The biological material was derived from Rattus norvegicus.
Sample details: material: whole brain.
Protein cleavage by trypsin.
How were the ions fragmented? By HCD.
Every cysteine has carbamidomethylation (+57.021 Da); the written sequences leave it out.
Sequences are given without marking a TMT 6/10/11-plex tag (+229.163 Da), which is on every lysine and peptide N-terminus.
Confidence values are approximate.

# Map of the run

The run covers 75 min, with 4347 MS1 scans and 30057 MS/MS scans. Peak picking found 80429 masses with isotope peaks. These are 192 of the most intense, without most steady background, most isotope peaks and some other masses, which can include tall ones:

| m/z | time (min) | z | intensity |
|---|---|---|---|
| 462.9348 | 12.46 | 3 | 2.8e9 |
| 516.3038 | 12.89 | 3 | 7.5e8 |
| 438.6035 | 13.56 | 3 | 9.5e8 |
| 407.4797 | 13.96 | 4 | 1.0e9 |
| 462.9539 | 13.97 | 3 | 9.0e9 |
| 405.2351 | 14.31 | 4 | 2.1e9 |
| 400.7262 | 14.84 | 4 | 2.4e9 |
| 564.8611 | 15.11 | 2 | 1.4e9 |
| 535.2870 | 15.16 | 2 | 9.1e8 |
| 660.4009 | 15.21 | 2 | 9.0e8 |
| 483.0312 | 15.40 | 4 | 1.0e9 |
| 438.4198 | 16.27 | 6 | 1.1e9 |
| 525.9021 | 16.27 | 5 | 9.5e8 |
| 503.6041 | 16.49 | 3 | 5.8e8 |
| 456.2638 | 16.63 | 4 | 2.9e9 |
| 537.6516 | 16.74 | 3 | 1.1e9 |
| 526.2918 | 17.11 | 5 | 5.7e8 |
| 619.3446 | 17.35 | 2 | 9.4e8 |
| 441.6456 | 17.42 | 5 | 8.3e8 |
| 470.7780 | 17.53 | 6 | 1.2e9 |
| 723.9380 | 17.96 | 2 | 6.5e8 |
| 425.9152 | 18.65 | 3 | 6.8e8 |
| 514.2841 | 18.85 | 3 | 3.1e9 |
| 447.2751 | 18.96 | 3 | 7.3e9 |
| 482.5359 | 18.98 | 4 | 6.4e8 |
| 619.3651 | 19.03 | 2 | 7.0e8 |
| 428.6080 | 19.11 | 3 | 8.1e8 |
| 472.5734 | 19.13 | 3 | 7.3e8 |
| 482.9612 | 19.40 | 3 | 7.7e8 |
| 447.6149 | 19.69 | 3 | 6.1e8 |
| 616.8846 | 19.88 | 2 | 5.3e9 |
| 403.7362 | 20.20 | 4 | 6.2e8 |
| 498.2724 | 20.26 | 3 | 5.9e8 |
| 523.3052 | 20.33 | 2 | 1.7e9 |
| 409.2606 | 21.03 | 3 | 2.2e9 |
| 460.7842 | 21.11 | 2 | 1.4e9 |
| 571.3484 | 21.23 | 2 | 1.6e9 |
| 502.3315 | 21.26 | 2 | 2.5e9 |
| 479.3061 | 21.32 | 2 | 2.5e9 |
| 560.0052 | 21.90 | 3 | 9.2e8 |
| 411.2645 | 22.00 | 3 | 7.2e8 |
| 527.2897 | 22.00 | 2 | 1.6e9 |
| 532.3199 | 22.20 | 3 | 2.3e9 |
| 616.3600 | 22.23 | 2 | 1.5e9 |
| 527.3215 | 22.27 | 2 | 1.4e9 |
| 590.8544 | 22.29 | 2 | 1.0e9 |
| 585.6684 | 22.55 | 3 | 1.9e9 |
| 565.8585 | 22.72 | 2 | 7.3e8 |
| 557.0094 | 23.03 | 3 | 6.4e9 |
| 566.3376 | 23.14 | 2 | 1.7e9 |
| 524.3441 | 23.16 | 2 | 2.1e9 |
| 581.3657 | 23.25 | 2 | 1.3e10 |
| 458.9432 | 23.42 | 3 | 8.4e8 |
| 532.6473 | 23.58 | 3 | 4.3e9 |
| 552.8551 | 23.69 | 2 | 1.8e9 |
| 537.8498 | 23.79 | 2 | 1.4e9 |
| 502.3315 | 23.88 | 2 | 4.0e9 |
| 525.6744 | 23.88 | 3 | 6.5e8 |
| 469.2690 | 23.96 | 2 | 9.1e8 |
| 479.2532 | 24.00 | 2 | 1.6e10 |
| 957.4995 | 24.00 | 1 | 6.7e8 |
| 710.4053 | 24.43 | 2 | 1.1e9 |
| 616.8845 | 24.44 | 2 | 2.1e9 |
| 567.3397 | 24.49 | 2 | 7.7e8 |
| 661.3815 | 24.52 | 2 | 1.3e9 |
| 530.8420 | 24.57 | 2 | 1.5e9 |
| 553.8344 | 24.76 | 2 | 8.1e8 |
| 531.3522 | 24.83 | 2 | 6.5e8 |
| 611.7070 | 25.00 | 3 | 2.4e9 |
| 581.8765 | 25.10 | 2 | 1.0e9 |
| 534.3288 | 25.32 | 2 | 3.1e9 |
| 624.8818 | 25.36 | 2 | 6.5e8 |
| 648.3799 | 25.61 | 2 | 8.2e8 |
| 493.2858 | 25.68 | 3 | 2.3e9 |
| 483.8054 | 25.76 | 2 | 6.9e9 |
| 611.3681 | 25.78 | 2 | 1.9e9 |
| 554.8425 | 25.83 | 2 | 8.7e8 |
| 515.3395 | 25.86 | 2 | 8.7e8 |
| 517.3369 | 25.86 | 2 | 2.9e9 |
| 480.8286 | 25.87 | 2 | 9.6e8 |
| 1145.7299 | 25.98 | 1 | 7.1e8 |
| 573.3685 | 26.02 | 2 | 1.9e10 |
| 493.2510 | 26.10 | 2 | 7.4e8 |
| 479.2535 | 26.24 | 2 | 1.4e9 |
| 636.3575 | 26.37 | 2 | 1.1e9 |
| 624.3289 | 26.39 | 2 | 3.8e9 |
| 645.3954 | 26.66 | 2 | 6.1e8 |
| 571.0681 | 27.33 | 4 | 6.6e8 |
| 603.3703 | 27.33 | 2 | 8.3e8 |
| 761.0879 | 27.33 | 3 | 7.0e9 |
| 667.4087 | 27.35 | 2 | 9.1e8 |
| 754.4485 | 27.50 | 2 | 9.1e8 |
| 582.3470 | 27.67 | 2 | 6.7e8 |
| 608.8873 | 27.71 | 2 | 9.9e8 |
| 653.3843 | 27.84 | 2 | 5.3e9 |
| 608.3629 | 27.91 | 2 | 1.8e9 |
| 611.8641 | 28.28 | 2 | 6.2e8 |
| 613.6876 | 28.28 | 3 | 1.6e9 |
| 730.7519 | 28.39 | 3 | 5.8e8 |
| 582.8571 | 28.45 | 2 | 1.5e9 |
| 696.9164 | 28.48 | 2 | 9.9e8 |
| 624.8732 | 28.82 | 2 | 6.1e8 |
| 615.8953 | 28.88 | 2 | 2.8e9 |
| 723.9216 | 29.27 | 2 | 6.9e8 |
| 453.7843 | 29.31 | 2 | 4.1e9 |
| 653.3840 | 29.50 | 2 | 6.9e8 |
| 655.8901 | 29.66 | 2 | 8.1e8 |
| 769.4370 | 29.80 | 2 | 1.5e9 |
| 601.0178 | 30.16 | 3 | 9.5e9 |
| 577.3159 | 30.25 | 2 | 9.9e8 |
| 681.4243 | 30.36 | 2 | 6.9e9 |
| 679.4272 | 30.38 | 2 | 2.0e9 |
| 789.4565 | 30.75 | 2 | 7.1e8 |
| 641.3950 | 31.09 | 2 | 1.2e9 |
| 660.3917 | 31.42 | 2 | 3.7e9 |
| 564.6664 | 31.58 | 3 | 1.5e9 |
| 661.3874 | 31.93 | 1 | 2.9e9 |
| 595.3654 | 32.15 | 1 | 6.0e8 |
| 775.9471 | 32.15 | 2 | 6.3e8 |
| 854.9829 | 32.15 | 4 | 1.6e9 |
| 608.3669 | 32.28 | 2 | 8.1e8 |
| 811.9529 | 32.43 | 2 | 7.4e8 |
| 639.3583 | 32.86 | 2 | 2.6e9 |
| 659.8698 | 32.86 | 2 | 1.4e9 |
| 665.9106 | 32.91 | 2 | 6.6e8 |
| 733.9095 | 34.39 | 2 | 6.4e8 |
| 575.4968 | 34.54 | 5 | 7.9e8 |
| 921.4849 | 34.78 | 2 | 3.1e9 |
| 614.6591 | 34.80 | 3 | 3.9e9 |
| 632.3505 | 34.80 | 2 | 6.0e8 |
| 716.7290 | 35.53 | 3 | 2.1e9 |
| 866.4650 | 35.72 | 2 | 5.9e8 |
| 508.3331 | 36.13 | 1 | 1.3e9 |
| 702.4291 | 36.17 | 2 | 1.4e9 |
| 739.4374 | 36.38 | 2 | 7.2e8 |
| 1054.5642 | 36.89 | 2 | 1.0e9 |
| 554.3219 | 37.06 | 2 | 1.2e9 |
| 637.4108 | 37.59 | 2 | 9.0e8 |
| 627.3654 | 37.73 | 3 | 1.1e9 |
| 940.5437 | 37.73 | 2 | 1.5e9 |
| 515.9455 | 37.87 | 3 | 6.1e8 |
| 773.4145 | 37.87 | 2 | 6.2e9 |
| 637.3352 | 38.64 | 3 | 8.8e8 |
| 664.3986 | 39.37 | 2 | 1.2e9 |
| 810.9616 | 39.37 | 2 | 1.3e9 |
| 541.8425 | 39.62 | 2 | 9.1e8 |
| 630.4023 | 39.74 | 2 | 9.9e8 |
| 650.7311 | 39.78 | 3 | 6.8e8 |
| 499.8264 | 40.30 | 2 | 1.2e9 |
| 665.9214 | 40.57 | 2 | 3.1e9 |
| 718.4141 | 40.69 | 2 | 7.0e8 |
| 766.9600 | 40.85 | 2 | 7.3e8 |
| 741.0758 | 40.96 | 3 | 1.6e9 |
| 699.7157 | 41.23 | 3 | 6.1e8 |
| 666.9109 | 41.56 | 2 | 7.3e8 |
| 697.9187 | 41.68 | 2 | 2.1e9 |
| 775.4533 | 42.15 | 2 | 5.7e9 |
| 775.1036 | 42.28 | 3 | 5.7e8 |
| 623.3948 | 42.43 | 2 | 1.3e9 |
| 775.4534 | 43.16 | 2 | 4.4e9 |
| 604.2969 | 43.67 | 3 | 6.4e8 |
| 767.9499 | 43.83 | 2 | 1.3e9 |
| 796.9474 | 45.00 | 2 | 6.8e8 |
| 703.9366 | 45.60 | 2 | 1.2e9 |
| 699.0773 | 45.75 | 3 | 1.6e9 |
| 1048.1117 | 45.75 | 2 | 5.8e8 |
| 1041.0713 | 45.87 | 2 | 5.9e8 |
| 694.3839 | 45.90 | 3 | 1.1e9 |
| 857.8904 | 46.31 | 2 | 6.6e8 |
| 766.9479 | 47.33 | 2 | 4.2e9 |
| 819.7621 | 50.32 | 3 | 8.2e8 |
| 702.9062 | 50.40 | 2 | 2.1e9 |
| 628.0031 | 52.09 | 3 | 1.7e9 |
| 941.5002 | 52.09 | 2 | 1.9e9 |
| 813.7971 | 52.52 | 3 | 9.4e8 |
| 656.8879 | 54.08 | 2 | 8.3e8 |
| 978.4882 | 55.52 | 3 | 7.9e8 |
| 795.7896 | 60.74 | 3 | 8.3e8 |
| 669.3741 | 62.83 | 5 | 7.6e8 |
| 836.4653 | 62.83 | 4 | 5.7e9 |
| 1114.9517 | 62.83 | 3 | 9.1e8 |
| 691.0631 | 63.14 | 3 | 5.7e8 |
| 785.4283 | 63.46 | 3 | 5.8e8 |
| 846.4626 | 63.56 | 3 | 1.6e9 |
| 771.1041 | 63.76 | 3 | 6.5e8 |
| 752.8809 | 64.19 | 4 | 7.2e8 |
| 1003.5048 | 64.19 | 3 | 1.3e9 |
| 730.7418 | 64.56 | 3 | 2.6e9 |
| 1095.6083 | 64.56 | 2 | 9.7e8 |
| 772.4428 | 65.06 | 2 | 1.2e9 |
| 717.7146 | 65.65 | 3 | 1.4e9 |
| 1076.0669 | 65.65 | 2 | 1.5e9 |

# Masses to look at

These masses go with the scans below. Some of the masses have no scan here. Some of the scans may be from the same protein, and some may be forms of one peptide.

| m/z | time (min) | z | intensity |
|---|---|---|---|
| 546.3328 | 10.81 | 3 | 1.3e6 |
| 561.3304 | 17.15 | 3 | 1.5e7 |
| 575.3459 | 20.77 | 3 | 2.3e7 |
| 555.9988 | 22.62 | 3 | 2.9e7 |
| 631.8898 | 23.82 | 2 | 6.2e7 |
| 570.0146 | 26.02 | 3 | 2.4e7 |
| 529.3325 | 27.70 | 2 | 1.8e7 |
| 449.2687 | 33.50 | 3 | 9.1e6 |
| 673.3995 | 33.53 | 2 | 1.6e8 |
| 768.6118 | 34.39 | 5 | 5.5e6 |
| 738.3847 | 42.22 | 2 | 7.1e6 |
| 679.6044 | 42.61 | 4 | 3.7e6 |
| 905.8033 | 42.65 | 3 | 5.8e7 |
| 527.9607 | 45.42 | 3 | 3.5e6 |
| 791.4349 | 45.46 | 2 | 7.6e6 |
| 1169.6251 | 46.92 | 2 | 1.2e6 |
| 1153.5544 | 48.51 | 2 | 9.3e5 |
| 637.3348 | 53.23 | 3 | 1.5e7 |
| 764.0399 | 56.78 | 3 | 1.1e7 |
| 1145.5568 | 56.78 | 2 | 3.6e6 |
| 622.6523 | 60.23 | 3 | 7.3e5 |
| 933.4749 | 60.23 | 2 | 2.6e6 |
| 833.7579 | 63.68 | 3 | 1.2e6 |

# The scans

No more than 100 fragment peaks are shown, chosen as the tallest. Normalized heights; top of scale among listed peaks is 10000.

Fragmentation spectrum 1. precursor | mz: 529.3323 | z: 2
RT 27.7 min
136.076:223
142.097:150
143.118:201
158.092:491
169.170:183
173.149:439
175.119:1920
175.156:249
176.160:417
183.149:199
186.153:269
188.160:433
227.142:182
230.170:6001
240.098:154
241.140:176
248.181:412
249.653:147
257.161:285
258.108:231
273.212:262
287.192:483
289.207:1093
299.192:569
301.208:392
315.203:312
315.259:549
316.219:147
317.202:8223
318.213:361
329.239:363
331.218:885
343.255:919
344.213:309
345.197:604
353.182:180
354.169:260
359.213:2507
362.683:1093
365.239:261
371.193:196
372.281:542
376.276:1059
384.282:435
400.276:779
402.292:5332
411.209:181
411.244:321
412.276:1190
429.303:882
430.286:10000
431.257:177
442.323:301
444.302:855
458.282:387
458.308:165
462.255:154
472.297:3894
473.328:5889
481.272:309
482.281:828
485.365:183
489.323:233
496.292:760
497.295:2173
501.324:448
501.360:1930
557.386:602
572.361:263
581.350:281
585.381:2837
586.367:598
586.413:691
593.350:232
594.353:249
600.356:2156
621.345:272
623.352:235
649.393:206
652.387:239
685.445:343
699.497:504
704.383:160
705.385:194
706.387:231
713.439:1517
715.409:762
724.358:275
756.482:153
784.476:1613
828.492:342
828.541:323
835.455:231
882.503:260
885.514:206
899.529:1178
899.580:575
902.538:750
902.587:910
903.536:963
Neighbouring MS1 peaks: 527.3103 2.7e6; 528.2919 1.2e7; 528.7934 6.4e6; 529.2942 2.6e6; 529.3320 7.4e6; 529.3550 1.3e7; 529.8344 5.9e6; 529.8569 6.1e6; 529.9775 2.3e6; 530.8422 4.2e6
Best candidate: IEQLAVR, probability 98%
Fragment annotation: whole tag = 230.170 | b2 = 472.297 | b3 = 600.356 | y1 = 175.119 | b5 = 784.476 | b4 = 713.439 | b1 = 343.255 | a2 = 444.302 | y6 = 715.409 | y5 = 586.367 | a1 = 315.259 | y1-NH3 = 158.092 | a4 = 685.445 | y2-NH3 = 257.161 | a3 = 572.361 | y4 = 458.308 | a5 = 756.482

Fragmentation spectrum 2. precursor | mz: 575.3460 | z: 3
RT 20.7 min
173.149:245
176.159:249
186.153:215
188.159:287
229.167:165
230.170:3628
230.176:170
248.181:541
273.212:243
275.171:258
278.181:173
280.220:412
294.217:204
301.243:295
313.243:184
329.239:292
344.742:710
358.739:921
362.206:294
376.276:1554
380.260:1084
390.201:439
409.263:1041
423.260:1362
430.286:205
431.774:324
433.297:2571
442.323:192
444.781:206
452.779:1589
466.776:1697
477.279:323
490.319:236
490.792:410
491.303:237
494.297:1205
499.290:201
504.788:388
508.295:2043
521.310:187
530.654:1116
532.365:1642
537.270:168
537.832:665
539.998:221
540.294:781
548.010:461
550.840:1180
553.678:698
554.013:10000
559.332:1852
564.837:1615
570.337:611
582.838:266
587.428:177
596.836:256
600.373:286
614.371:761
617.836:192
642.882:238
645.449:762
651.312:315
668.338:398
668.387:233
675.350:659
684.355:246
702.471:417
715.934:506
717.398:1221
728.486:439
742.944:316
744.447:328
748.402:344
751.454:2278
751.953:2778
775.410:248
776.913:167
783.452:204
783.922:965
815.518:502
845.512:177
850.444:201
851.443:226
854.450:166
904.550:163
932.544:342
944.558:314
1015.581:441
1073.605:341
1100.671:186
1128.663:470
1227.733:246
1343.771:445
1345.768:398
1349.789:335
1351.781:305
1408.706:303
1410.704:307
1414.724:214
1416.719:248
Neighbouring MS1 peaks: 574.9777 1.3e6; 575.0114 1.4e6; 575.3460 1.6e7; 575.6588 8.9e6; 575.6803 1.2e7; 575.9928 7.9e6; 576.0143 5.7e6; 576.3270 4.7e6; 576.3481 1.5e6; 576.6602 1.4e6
Best candidate: KEESM(+15.99)LVGK, probability 99%
Fragment annotation: prec-CH4SO 3+ = 554.013 | whole tag = 230.170 | y2 = 433.297 | b4 2+ = 466.776 | y3 = 532.365 | y1 = 376.276 | b3 2+ = 423.260 | b2 2+ = 358.739 | b5 2+ = 540.294 | y4 = 645.449 | y6-CH4SO = 815.518 | b6-CH4SO = 1128.663 | b5-CH4SO = 1015.581 | y5-CH4SO = 728.486 | y7 2+ = 504.788 | b4 = 932.544 | y8-CH4SO = 1073.605 | y7-CH4SO = 944.558 | b6 2+ = 596.836 | b7-CH4SO = 1227.733 | b1 2+ = 294.217 | b3 = 845.512 | b1 = 587.428 | a4 = 904.550

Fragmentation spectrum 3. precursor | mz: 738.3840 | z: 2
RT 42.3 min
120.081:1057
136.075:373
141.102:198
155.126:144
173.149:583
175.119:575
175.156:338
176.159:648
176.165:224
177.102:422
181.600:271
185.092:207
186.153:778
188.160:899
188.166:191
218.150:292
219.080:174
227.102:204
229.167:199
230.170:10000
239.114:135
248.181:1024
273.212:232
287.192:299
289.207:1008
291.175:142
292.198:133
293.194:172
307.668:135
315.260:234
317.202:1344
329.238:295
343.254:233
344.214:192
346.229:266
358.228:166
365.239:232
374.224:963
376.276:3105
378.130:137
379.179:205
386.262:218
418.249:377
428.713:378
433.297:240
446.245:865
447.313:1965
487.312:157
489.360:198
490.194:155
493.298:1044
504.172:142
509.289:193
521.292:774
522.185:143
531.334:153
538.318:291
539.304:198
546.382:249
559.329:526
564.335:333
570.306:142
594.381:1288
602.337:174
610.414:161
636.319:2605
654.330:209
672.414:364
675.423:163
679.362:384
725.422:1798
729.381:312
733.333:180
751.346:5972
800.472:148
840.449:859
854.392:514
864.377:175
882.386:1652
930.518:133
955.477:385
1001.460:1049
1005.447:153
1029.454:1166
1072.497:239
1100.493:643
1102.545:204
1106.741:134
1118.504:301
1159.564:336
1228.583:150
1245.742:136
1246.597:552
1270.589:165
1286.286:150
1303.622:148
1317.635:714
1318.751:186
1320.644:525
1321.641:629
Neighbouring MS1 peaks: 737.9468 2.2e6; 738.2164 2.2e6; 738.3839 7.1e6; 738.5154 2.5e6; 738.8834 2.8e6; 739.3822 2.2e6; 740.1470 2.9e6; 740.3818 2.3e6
Best candidate: SGFDDMFAK, probability 99%
Fragment annotation: whole tag = 230.170 | b5 = 751.346 | y1 = 376.276 | b4 = 636.319 | y2 = 447.313 | y4 = 725.422 | b6 = 882.386 | b1 = 317.202 | y3 = 594.381 | b7 = 1029.454 | F immonium = 120.081 | a7 = 1001.460 | a3 = 493.298 | a1 = 289.207 | b2 = 374.224 | y5 = 840.449 | b3 = 521.292 | b8 = 1100.493 | a6 = 854.392 | y6 = 955.477 | y8 = 1159.564 | prec-H2O 2+ = 729.381 | a2 = 346.229 | a8 = 1072.497 | y7 = 1102.545 | b5-H2O = 733.333 | b6-H2O = 864.377 | int(FDD) = 378.130

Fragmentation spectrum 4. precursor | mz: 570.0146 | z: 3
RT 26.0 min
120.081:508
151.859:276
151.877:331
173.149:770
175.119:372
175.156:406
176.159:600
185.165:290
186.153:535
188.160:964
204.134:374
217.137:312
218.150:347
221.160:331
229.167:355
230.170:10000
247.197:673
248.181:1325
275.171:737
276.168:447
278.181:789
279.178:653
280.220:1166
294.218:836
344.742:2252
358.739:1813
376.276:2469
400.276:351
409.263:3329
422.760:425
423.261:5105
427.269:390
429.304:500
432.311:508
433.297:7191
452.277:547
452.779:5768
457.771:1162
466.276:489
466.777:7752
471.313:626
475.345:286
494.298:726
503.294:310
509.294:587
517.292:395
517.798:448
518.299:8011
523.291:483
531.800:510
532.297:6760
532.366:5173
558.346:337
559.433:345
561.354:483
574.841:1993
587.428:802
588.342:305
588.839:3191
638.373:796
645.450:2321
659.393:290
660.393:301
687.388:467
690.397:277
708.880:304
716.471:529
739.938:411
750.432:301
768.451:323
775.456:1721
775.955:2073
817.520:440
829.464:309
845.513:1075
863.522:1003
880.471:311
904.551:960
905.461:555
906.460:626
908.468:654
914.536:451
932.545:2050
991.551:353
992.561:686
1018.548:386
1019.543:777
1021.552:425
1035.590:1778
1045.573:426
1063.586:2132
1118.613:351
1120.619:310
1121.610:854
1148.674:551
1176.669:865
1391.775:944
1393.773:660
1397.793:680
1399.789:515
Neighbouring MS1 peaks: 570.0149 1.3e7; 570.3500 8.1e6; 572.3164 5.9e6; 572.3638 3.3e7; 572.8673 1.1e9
Compared with scan 2, the neutral mass is about 15.99 Da lighter. Recurring here: scan 2's b3, b3 2+, b4, b4 2+, y1, y2, y3 and y4. Shifted by that mass, divided by the ion's charge: scan 2's b5 2+ to 532.297, b6 2+ to 588.839.
Best candidate: KEESMLVGK, probability 99%
Fragment annotation: whole tag = 230.170 | b4 2+ = 466.777 | y2 = 433.297 | b5 2+ = 532.297 | y3 = 532.366 | b3 2+ = 423.261 | b6 2+ = 588.839 | y1 = 376.276 | y4 = 645.450 | b5 = 1063.586 | b4 = 932.545 | b2 2+ = 358.739 | a5 = 1035.590 | b4-H2O 2+ = 457.771 | b3 = 845.513 | y6 = 863.522 | a4 = 904.551 | b6 = 1176.669 | y8 = 1121.610 | b1 2+ = 294.218 | b1 = 587.428 | b7 2+ = 638.373 | y7 = 992.561 | a6 = 1148.674 | b2 = 716.471 | b5-H2O 2+ = 523.291 | b4-H2O = 914.536 | a3 = 817.520 | b5-H2O = 1045.573 | a1 = 559.433

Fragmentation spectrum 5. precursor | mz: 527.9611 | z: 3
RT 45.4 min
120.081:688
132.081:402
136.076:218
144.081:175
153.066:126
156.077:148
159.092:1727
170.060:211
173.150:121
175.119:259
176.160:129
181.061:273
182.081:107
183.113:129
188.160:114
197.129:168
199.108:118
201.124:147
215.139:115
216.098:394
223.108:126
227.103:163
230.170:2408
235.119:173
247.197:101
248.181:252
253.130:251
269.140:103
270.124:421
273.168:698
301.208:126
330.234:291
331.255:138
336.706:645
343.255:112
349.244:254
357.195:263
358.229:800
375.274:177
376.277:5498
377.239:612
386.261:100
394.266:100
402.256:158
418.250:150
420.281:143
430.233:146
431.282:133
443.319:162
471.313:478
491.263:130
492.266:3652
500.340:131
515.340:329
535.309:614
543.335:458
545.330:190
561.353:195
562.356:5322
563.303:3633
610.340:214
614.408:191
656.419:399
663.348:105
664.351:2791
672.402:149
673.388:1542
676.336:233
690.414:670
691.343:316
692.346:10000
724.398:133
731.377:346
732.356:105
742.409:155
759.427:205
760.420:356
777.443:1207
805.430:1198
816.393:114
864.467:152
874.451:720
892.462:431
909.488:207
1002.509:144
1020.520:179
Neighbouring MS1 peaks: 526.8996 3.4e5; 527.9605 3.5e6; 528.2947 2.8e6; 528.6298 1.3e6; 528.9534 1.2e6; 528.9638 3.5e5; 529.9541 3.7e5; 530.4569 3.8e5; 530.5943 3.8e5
Best candidate: FDAEISQWK, probability 99%
Fragment annotation: b4 = 692.346 | y1 = 376.277 | y2 = 562.356 | b2 = 492.266 | b3 = 563.303 | a4 = 664.351 | whole tag = 230.170 | W immonium = 159.092 | y3-NH3 = 673.388 | y4 = 777.443 | b5 = 805.430 | b6-H2O = 874.451 | y2-NH3 2+ = 273.168 | F immonium = 120.081 | y3 = 690.414 | a3 = 535.309 | b1 = 377.239 | b6 = 892.462 | int(SQ) = 216.098 | y4-NH3 = 760.420 | a1 = 349.244 | y2-NH3 = 545.330 | b7 = 1020.520 | a6 = 864.467 | y3-H2O = 672.402 | int(IS) = 201.124 | b7-H2O = 1002.509 | int(IS-H2O) = 183.113

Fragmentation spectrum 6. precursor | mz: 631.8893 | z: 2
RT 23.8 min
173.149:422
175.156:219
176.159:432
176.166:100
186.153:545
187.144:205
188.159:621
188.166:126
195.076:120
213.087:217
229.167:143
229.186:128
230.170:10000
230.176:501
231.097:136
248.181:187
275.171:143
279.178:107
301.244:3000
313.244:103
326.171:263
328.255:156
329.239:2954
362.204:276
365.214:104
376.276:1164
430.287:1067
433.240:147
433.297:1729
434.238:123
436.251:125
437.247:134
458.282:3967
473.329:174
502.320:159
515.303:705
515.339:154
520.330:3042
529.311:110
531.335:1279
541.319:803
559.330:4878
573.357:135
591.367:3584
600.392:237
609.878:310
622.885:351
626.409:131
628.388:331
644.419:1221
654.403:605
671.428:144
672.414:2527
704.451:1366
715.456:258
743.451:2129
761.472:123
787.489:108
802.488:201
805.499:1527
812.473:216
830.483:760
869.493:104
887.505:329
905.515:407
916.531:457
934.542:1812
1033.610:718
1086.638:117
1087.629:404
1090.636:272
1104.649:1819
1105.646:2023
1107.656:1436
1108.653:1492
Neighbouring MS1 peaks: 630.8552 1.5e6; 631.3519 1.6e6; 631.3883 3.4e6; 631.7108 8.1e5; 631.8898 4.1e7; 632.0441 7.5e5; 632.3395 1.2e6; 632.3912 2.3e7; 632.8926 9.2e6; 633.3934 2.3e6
Best candidate: VETIASGK, probability 99%
Fragment annotation: whole tag = 230.170 | b3 = 559.330 | b2 = 458.282 | y4 = 591.367 | y3 = 520.330 | a1 = 301.244 | b1 = 329.239 | b4 = 672.414 | b5 = 743.451 | y7 = 934.542 | y2 = 433.297 | y6 = 805.499 | y5 = 704.451 | a3 = 531.335 | a4 = 644.419 | y1 = 376.276 | a2 = 430.287 | b3-H2O = 541.319 | b6 = 830.483 | b4-H2O = 654.403 | y7-H2O = 916.531 | prec-H2O 2+ = 622.885 | b7 = 887.505 | a5 = 715.456 | int(ET-H2O) = 213.087 | b6-H2O = 812.473 | a6 = 802.488 | y3-H2O = 502.320 | int(ET) = 231.097 | y4-H2O = 573.357 | y6-H2O = 787.489 | b7-H2O = 869.493

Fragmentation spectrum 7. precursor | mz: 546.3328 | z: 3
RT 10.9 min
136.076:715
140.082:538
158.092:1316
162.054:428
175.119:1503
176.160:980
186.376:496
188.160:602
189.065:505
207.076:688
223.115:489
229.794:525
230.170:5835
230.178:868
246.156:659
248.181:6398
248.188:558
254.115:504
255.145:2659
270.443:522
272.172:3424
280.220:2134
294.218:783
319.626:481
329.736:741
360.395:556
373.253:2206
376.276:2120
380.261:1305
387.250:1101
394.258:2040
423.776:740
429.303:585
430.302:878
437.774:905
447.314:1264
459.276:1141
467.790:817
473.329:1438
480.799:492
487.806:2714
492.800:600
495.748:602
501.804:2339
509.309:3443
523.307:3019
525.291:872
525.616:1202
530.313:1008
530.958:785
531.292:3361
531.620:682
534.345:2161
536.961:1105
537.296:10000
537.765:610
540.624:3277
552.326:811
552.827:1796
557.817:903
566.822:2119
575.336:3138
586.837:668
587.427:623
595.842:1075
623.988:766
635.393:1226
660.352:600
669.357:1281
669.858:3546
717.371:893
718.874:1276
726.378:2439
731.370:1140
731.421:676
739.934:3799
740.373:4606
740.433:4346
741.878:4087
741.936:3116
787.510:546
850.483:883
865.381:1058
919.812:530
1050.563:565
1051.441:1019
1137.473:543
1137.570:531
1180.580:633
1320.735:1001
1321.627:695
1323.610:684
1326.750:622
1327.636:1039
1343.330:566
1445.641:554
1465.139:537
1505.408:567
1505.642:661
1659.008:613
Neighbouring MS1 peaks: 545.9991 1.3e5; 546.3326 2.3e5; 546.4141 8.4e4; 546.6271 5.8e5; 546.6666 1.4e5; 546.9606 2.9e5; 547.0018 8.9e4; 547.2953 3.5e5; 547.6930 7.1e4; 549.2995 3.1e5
Best candidate: KAESQTSAK, probability 90%
Fragment annotation: whole tag = 230.170 | b5 2+ = 501.804 | y3 = 534.345 | y1 = 376.276 | b3 2+ = 394.258 | y2 = 447.314 | y4 = 635.393 | b7 2+ = 595.842 | b4 2+ = 437.774 | y6 = 850.483 | b6 2+ = 552.326 | b1 2+ = 294.218 | b2 2+ = 329.736 | b7-H2O 2+ = 586.837 | b1 = 587.427 | b5-H2O 2+ = 492.800 | y2-H2O = 429.303 | y8 = 1050.563 | b3 = 787.510

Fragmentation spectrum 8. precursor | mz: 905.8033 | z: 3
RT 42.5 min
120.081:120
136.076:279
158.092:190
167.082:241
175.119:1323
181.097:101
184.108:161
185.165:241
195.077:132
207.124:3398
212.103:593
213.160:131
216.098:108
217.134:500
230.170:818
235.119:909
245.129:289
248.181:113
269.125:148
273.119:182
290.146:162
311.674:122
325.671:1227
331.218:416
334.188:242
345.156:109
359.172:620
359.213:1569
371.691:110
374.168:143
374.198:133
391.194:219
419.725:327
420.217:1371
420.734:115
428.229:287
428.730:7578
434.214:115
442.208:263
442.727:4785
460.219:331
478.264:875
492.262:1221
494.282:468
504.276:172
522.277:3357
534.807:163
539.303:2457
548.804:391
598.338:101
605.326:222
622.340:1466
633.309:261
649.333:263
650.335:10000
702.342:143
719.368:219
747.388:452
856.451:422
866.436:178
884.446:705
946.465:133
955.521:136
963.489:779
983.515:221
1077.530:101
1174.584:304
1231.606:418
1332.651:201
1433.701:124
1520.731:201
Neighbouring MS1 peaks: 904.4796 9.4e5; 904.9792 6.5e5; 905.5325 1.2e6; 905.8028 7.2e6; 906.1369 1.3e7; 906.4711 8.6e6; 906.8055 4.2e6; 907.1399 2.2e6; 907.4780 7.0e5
Best candidate: EYQPHVIVSTTGPNPFNTLTDR, probability 99%
Fragment annotation: b3 = 650.335 | b5 2+ = 442.727 | int(PH-CO) = 207.124 | b2 = 522.277 | b1 = 359.213 | a3 = 622.340 | y1 = 175.119 | b6 2+ = 492.262 | int(PH) = 235.119 | whole tag = 230.170 | y8 = 963.489 | b5 = 884.446 | int(NPF) = 359.172 | int(PN) = 212.103 | int(PF-CO) = 217.134 | a2 = 494.282 | b4 = 747.388 | a5 = 856.451 | y11 = 1231.606 | a1 = 331.218 | b7 2+ = 548.804 | int(PFNT) = 460.219 | y10 = 1174.584 | int(PF) = 245.129 | Y immonium = 136.076 | b3-NH3 = 633.309 | int(PHV) = 334.188 | int(VI-CO) = 185.165 | y5 = 605.326 | b6 = 983.515 | y6 = 719.368 | y3 = 391.194 | y12 = 1332.651 | y14 = 1520.731 | y1-NH3 = 158.092 | y2-NH3 = 273.119 | y7 = 866.436 | y4 = 504.276 | y2 = 290.146 | int(PN-CO) = 184.108 | int(GPN) = 269.125 | y3-NH3 = 374.168 | y6-NH3 = 702.342 | a6 = 955.521 | y8-NH3 = 946.465 | int(VI) = 213.160 | y13 = 1433.701 | F immonium = 120.081 | b5-NH3 2+ = 434.214 | int(NT) = 216.098 | b8 2+ = 598.338 | y9 = 1077.530

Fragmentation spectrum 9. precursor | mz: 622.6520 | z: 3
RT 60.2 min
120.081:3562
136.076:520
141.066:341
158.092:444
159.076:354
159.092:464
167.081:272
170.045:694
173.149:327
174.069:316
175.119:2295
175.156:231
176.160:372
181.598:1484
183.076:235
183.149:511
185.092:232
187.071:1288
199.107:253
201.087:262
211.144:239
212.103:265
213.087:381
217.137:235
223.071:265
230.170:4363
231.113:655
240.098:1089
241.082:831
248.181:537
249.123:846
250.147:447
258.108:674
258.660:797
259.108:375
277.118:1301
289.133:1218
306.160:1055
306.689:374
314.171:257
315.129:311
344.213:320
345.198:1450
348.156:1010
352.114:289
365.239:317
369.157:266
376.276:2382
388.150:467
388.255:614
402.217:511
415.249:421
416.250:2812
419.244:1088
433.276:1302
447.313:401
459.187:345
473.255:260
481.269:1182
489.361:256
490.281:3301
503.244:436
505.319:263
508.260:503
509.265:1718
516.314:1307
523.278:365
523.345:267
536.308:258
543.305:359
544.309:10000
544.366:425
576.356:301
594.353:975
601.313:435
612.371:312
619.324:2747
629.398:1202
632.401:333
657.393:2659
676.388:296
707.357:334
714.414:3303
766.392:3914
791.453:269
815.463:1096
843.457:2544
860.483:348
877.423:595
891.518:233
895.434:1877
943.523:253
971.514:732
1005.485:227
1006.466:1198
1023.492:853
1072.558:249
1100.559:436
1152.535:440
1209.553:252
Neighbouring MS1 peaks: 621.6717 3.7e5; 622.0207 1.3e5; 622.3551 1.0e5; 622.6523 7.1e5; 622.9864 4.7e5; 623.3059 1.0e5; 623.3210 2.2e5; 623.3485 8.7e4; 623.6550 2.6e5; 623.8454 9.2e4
Best candidate: WQIGEQEFEALMR, probability 99%
Fragment annotation: b2 = 544.309 | whole tag = 230.170 | y6 = 766.392 | F immonium = 120.081 | b4 = 714.414 | y4 = 490.281 | b1 = 416.250 | y5 = 619.324 | b3 = 657.393 | b5 = 843.457 | y1 = 175.119 | y7 = 895.434 | a2 = 516.314 | int(EF) = 277.118 | int(GE) = 187.071 | y2-NH3 = 289.133 | a3 = 629.398 | y8-NH3 = 1006.466 | a5 = 815.463 | int(EQ-H2O) = 240.098 | y3 = 419.244 | y2 = 306.160 | int(FEA) = 348.156 | y8 = 1023.492 | int(EF-CO) = 249.123 | b6 = 971.514 | int(EQ) = 258.108 | a1 = 388.255 | y7-H2O = 877.423 | y3-NH3 = 402.217 | W immonium = 159.092 | y1-NH3 = 158.092 | y9 = 1152.535 | y8-H2O 2+ = 503.244 | b7 = 1100.559 | y5-H2O = 601.313 | int(EF-H2O) = 259.108 | int(GE-CO) = 159.076 | int(GEQ) = 315.129 | int(EA) = 201.087 | y4-NH3 = 473.255 | int(EAL) = 314.171 | a6 = 943.523 | y10 = 1209.553 | a7 = 1072.558 | int(EA-H2O) = 183.076 | y8-H2O = 1005.485

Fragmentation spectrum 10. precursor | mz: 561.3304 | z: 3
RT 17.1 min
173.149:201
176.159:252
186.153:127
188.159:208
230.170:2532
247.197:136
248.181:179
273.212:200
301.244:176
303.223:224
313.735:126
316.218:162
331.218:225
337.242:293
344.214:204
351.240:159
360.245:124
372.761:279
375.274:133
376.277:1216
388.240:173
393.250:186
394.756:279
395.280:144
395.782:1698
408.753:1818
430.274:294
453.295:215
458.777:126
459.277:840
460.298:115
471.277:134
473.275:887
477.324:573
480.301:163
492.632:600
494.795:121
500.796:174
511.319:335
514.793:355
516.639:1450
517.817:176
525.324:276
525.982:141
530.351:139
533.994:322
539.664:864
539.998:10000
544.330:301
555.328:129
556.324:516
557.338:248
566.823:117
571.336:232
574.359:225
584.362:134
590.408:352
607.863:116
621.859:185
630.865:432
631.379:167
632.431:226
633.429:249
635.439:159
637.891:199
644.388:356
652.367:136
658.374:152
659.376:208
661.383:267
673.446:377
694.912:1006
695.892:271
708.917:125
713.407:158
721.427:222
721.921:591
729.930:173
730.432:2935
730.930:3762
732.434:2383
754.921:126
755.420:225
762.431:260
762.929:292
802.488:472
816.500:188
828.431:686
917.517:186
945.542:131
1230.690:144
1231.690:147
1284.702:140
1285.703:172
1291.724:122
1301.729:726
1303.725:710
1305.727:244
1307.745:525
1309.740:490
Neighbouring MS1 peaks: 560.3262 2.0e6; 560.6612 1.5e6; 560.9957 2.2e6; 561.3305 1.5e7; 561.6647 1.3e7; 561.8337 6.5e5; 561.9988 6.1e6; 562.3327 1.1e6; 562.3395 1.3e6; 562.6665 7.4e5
Best candidate: NKDEM(+15.99)LTK, probability 90%
Fragment annotation: prec-CH4SO 3+ = 539.998 | whole tag = 230.170 | b3 2+ = 408.753 | y1 = 376.277 | b4 2+ = 473.275 | y2 = 477.324 | y5-CH4SO = 802.488 | y4-CH4SO = 673.446 | y3 = 590.408 | y7-NH3 2+ = 661.383 | b1 = 344.214 | b3 = 816.500 | y6-CH4SO = 917.517 | a1 = 316.218 | b2 2+ = 351.240 | b4 = 945.542 | prec-H2O 3+ = 555.328 | y2-NH3 = 460.298

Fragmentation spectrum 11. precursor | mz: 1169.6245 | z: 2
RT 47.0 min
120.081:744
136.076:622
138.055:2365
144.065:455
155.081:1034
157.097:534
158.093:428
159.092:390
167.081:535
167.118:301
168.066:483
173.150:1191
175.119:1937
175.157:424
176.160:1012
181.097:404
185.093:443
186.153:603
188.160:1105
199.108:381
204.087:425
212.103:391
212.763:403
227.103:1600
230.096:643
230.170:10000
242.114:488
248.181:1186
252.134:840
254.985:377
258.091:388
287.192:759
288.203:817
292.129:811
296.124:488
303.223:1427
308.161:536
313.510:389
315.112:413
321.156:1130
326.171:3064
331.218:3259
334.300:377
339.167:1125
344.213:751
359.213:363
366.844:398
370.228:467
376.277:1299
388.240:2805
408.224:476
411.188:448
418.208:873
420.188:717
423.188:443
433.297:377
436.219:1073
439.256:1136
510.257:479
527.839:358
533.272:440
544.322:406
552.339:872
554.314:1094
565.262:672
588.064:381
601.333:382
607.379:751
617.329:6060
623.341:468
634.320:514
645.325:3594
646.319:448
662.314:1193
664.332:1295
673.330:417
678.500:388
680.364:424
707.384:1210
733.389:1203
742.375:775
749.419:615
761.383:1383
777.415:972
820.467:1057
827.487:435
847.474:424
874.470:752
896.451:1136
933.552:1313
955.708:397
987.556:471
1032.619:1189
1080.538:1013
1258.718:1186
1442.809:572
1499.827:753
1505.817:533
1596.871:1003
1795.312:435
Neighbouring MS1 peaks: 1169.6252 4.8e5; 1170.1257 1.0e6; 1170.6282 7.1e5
Best candidate: TGPCPPGPSPEVIIYQQLR, probability 99%
Fragment annotation: whole tag = 230.170 | a4 = 617.329 | b4 = 645.325 | b1 = 331.218 | int(PEV) = 326.171 | b2 = 388.240 | y1 = 175.119 | a1 = 303.223 | y7 = 933.552 | y5 = 707.384 | y8 = 1032.619 | y10 = 1258.718 | int(PEVI) = 439.256 | b7 = 896.451 | int(PGPS) = 339.167 | int(PPGPS) = 436.219 | y6 = 820.467 | b9 = 1080.538 | y14 = 1596.871 | int(PEVII) = 552.339 | int(PPG) = 252.134 | y2 = 288.203 | b5 = 742.375 | y13 = 1499.827 | int(YQQ) = 420.188 | int(PGPSPE) = 565.262 | Y immonium = 136.076 | y12 = 1442.809 | int(PEV-H2O) = 308.161 | int(GPS) = 242.114 | int(PSPEV) = 510.257 | int(PSPEVI) = 623.341 | b2-H2O = 370.228 | int(PSPE) = 411.188 | int(IYQQ) = 533.272 | y1-NH3 = 158.093 | y15 2+ = 847.474 | int(GPC) = 315.112 | y4 = 544.322

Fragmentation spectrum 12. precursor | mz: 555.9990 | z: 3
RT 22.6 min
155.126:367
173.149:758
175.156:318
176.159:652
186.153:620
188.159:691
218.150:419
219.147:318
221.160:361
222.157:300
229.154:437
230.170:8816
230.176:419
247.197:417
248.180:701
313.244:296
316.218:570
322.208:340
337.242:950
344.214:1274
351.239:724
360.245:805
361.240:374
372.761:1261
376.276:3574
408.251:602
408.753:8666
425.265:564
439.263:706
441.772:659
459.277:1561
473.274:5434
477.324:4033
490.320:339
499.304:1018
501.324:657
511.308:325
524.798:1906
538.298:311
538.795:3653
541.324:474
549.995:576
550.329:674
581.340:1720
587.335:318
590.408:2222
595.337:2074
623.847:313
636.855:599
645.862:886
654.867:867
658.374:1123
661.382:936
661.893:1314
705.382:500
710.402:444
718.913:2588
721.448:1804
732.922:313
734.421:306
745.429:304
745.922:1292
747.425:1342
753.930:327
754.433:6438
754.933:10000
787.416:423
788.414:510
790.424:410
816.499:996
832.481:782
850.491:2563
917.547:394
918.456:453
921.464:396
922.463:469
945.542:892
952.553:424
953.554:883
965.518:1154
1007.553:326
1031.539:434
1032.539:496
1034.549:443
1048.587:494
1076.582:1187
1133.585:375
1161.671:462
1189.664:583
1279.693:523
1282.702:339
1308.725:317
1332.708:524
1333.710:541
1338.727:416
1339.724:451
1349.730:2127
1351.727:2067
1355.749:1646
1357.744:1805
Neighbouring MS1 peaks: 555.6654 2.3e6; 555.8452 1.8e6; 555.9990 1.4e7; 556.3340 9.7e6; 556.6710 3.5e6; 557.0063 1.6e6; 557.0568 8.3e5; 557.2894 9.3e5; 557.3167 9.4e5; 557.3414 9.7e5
Relative to scan 10, this peptide measures about 15.99 Da lighter. Shared peaks include that scan's b2 2+, b3, b3 2+, b4, b4 2+, y1, y2 and y3.
Best candidate: NKDEMLTK, probability 99%
Fragment annotation: whole tag = 230.170 | b3 2+ = 408.753 | b4 2+ = 473.274 | y2 = 477.324 | b5 2+ = 538.795 | y1 = 376.276 | y5 = 850.491 | y3 = 590.408 | b6 2+ = 595.337 | y4 = 721.448 | y7 2+ = 661.893 | b1 = 344.214 | b5 = 1076.582 | y6 = 965.518 | b3 = 816.499 | b4 = 945.542 | b7 2+ = 645.862 | y5-H2O = 832.481 | b2 2+ = 351.239 | prec-NH3 3+ = 550.329 | b7-H2O 2+ = 636.855 | b6 = 1189.664 | prec-H2O 3+ = 549.995 | a1 = 316.218 | a5 = 1048.587 | a6 = 1161.671 | a4 = 917.547

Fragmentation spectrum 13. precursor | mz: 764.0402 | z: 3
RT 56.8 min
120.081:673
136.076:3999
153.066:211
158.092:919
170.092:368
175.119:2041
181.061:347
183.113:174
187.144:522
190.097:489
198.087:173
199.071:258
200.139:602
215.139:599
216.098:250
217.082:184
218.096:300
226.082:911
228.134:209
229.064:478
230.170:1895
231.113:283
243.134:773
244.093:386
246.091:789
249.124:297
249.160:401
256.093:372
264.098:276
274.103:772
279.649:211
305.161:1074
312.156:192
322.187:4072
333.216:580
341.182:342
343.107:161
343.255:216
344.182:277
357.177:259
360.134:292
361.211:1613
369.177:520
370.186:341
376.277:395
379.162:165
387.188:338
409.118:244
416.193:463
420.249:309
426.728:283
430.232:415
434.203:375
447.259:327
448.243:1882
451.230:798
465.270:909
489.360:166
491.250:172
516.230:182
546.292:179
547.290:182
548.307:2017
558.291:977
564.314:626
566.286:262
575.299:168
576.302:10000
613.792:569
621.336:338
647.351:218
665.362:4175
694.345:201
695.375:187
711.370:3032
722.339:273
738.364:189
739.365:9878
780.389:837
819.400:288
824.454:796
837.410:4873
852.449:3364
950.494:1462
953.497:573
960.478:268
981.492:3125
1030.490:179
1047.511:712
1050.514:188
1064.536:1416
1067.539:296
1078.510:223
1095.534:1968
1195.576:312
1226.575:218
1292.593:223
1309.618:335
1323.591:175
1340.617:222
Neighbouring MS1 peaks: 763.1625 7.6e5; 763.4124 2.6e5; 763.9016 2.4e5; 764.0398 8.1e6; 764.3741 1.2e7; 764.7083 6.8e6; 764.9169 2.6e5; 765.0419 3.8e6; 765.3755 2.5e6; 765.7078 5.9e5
Best candidate: MSQYLENMNIGDTIEFR, probability 99%
Fragment annotation: b3 = 576.302 | b4 = 739.365 | y7 = 837.410 | y5 = 665.362 | y2 = 322.187 | Y immonium = 136.076 | b5 = 852.449 | b6 = 981.492 | a4 = 711.370 | y1 = 175.119 | a3 = 548.307 | b7 = 1095.534 | whole tag = 230.170 | b2 = 448.243 | b1 = 361.211 | y8 = 950.494 | y9 = 1064.536 | y2-NH3 = 305.161 | b3-H2O = 558.291 | y1-NH3 = 158.092 | int(EN-H2O) = 226.082 | y6 = 780.389 | y3 = 451.230 | a5 = 824.454 | int(NM) = 246.091 | int(LE) = 243.134 | int(GDT) = 274.103 | y9-NH3 = 1047.511 | F immonium = 120.081 | y4 = 564.314 | int(NI-CO) = 200.139 | int(TI) = 215.139 | a1 = 333.216 | a6 = 953.497 | int(TI-CO) = 187.144 | int(MNIG) = 416.193 | b2-H2O = 430.232 | int(EN) = 244.093 | y3-NH3 = 434.203 | int(GDT-H2O) = 256.093 | int(IGDT) = 387.188 | y11 = 1309.618 | y10 = 1195.576 | a2 = 420.249 | int(NM-CO) = 218.096 | a7 = 1067.539 | int(NMN) = 360.134 | y7-H2O = 819.400 | int(TIE) = 344.182 | b4-NH3 = 722.339 | int(LEN) = 357.177 | int(DT-H2O) = 199.071 | int(SQ) = 216.098 | b7-NH3 = 1078.510 | y11-NH3 = 1292.593 | b9 = 1340.617 | y5-H2O = 647.351 | b8 = 1226.575 | int(NI) = 228.134 | int(DT) = 217.082 | y4-NH3 = 547.290 | b9-NH3 = 1323.591 | int(SQ-H2O) = 198.087 | int(TIEF) = 491.250 | int(SQY) = 379.162

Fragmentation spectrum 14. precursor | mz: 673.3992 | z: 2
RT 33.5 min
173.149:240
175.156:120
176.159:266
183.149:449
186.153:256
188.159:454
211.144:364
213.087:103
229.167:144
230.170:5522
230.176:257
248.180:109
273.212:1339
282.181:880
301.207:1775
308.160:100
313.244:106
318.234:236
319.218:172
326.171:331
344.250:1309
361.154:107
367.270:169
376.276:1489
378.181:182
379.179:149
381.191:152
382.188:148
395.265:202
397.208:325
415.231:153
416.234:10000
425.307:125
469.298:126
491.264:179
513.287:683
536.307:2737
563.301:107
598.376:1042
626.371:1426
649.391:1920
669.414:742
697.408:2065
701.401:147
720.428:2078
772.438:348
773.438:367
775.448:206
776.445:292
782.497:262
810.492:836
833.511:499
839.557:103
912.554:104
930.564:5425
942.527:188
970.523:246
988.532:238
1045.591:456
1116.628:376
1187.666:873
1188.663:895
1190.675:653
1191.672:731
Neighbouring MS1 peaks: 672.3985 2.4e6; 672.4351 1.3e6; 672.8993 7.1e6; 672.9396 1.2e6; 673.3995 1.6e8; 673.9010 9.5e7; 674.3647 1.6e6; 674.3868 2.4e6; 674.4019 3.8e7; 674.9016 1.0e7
Best candidate: ADPLALCK, probability 99%
Fragment annotation: b2 = 416.234 | whole tag = 230.170 | y6 = 930.564 | y2 = 536.307 | y4 = 720.428 | b5 = 697.408 | y3 = 649.391 | b1 = 301.207 | y1 = 376.276 | b4 = 626.371 | a1 = 273.212 | a4 = 598.376 | int(PLA) = 282.181 | b6 = 810.492 | a5 = 669.414 | b3 = 513.287 | y5 = 833.511 | y7 = 1045.591 | int(PL-CO) = 183.149 | int(PL) = 211.144 | int(DPL) = 326.171 | int(DPLA) = 397.208 | a6 = 782.497 | b7 = 970.523 | int(PLAL) = 395.265 | a7 = 942.527 | int(DP) = 213.087

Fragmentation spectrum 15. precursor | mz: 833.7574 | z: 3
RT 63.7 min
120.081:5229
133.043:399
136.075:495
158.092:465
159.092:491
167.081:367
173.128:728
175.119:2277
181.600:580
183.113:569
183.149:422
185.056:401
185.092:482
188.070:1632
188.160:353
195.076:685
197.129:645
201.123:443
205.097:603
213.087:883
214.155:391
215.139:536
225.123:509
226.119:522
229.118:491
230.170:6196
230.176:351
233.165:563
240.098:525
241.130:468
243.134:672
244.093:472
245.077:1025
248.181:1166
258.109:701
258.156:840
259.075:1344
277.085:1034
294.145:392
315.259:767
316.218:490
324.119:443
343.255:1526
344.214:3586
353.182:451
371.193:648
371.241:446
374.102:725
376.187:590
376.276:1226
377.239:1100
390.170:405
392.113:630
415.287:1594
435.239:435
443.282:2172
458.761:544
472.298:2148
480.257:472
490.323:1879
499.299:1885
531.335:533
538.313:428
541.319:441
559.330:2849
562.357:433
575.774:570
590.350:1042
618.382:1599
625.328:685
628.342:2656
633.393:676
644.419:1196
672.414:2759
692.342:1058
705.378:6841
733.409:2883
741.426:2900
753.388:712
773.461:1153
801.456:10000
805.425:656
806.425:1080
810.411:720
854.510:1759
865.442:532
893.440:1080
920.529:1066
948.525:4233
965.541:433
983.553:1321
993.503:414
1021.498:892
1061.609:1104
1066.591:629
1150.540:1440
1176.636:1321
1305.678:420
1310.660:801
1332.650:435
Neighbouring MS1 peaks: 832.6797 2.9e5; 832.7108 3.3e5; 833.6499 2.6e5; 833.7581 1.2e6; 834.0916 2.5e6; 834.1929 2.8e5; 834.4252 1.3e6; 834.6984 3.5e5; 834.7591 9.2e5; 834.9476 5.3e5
Best candidate: IESLEFLDEM(+15.99)ELLEQLM(+15.99)R, probability 99%
Fragment annotation: b5 = 801.456 | whole tag = 230.170 | F immonium = 120.081 | b6 = 948.525 | y6-CH4SO = 741.426 | b3 = 559.330 | b4 = 672.414 | y5-CH4SO = 628.342 | y1 = 175.119 | b2 = 472.298 | y4-CH4SO = 499.299 | y7-CH4SO = 854.510 | b1 = 343.255 | y8-CH4SO = 983.553 | b8 = 1176.636 | a4 = 644.419 | a5 = 773.461 | b7 = 1061.609 | a6 = 920.529 | y5 = 692.342 | y2-CH4SO = 258.156 | a1 = 315.259 | int(DEM(+15.99)-H2O) = 374.102 | y6 = 805.425 | int(LEQ) = 371.193 | int(DEM(+15.99)) = 392.113 | int(FLD) = 376.187 | a3 = 531.335 | y1-NH3 = 158.092 | int(LEQ-H2O) = 353.182 | y3-CH4SO = 371.241 | b3-H2O = 541.319 | y3 = 435.239 | b9 = 1305.678 | int(M(+15.99)EL) = 390.170

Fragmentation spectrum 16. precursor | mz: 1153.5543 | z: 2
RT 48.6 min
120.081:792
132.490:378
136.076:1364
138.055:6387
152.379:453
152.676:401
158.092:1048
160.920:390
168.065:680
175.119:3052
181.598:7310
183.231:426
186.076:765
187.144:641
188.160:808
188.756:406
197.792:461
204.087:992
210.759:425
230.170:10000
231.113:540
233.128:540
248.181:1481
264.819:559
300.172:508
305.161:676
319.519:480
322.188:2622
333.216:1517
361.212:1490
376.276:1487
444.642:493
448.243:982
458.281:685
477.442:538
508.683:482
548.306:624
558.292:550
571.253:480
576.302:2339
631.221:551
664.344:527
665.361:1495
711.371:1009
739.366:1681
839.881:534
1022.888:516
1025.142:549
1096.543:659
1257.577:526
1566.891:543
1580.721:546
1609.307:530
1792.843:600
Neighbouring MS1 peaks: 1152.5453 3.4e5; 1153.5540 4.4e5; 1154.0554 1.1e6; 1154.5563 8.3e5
Against scan 13, this peptide measures about 16.00 Da heavier. Shared peaks include scan 13's b1, b2, b3, b4, y1, y2 and y5.
Best candidate: MSQYLENM(+15.99)NIGDTIEFR, probability 90%
Fragment annotation: whole tag = 230.170 | y1 = 175.119 | y2 = 322.188 | b3 = 576.302 | b4 = 739.366 | a1 = 333.216 | y5 = 665.361 | b1 = 361.212 | Y immonium = 136.076 | y1-NH3 = 158.092 | a4 = 711.371 | b2 = 448.243 | F immonium = 120.081 | y2-NH3 = 305.161 | a3 = 548.306 | b3-H2O = 558.292

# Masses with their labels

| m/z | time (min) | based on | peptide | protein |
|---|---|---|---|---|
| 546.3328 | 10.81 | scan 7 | KAESQTSAK | Gprin1 |
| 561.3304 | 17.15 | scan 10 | NKDEM(+15.99)LTK | Rcn1 |
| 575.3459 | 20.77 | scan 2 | KEESM(+15.99)LVGK | Gprin1 |
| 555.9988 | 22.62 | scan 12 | NKDEMLTK | Rcn1 |
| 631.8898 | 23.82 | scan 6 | VETIASGK | Gprin1 |
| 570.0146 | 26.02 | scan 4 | KEESMLVGK | Gprin1 |
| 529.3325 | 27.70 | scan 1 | IEQLAVR | Ranbp2 |
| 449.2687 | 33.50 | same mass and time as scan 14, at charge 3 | ADPLALCK | Gprin1 |
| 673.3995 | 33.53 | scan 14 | ADPLALCK | Gprin1 |
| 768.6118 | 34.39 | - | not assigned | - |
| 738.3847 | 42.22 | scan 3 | SGFDDMFAK | Ranbp2 |
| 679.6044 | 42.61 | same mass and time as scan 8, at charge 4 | EYQPHVIVSTTGPNPFNTLTDR | Add1 |
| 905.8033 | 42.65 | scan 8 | EYQPHVIVSTTGPNPFNTLTDR | Add1 |
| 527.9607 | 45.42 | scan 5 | FDAEISQWK | Ranbp2 |
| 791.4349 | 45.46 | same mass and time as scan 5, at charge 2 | FDAEISQWK | Ranbp2 |
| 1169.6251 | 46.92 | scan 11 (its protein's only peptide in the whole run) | TGPCPPGPSPEVIIYQQLR | Ptgr1 (rests on one peptide) |
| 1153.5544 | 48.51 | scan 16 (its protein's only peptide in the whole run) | MSQYLENM(+15.99)NIGDTIEFR | Cyb5r3 (rests on one peptide) |
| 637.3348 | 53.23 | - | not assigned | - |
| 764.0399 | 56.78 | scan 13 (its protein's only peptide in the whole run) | MSQYLENMNIGDTIEFR | Cyb5r3 (rests on one peptide) |
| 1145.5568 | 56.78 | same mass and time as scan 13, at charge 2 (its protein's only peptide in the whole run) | MSQYLENMNIGDTIEFR | Cyb5r3 (rests on one peptide) |
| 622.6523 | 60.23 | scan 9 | WQIGEQEFEALMR | Add1 |
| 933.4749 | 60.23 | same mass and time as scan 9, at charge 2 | WQIGEQEFEALMR | Add1 |
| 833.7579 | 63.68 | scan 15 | IESLEFLDEM(+15.99)ELLEQLM(+15.99)R | Lcmt1 |

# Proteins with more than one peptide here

- Scans 1, 3 and 5: 3 peptides of E3 SUMO-protein ligase RanBP2 (Ranbp2, A0A8I5YC36). These scans cover residues 1524-1532, 1920-1928 and 2907-2913 of its 3114 residues.
- Scans 2, 4, 6, 7 and 14: 4 peptides of G protein-regulated inducer of neurite outgrowth 1 (Gprin1, A0A8I6AJM0). These scans cover residues 123-131, 188-195, 462-469 and 609-617 of its 914 residues.
- Scans 8 and 9: 2 peptides of Alpha-adducin (Add1, Q63028). These scans cover residues 370-382 and 549-570 of its 735 residues.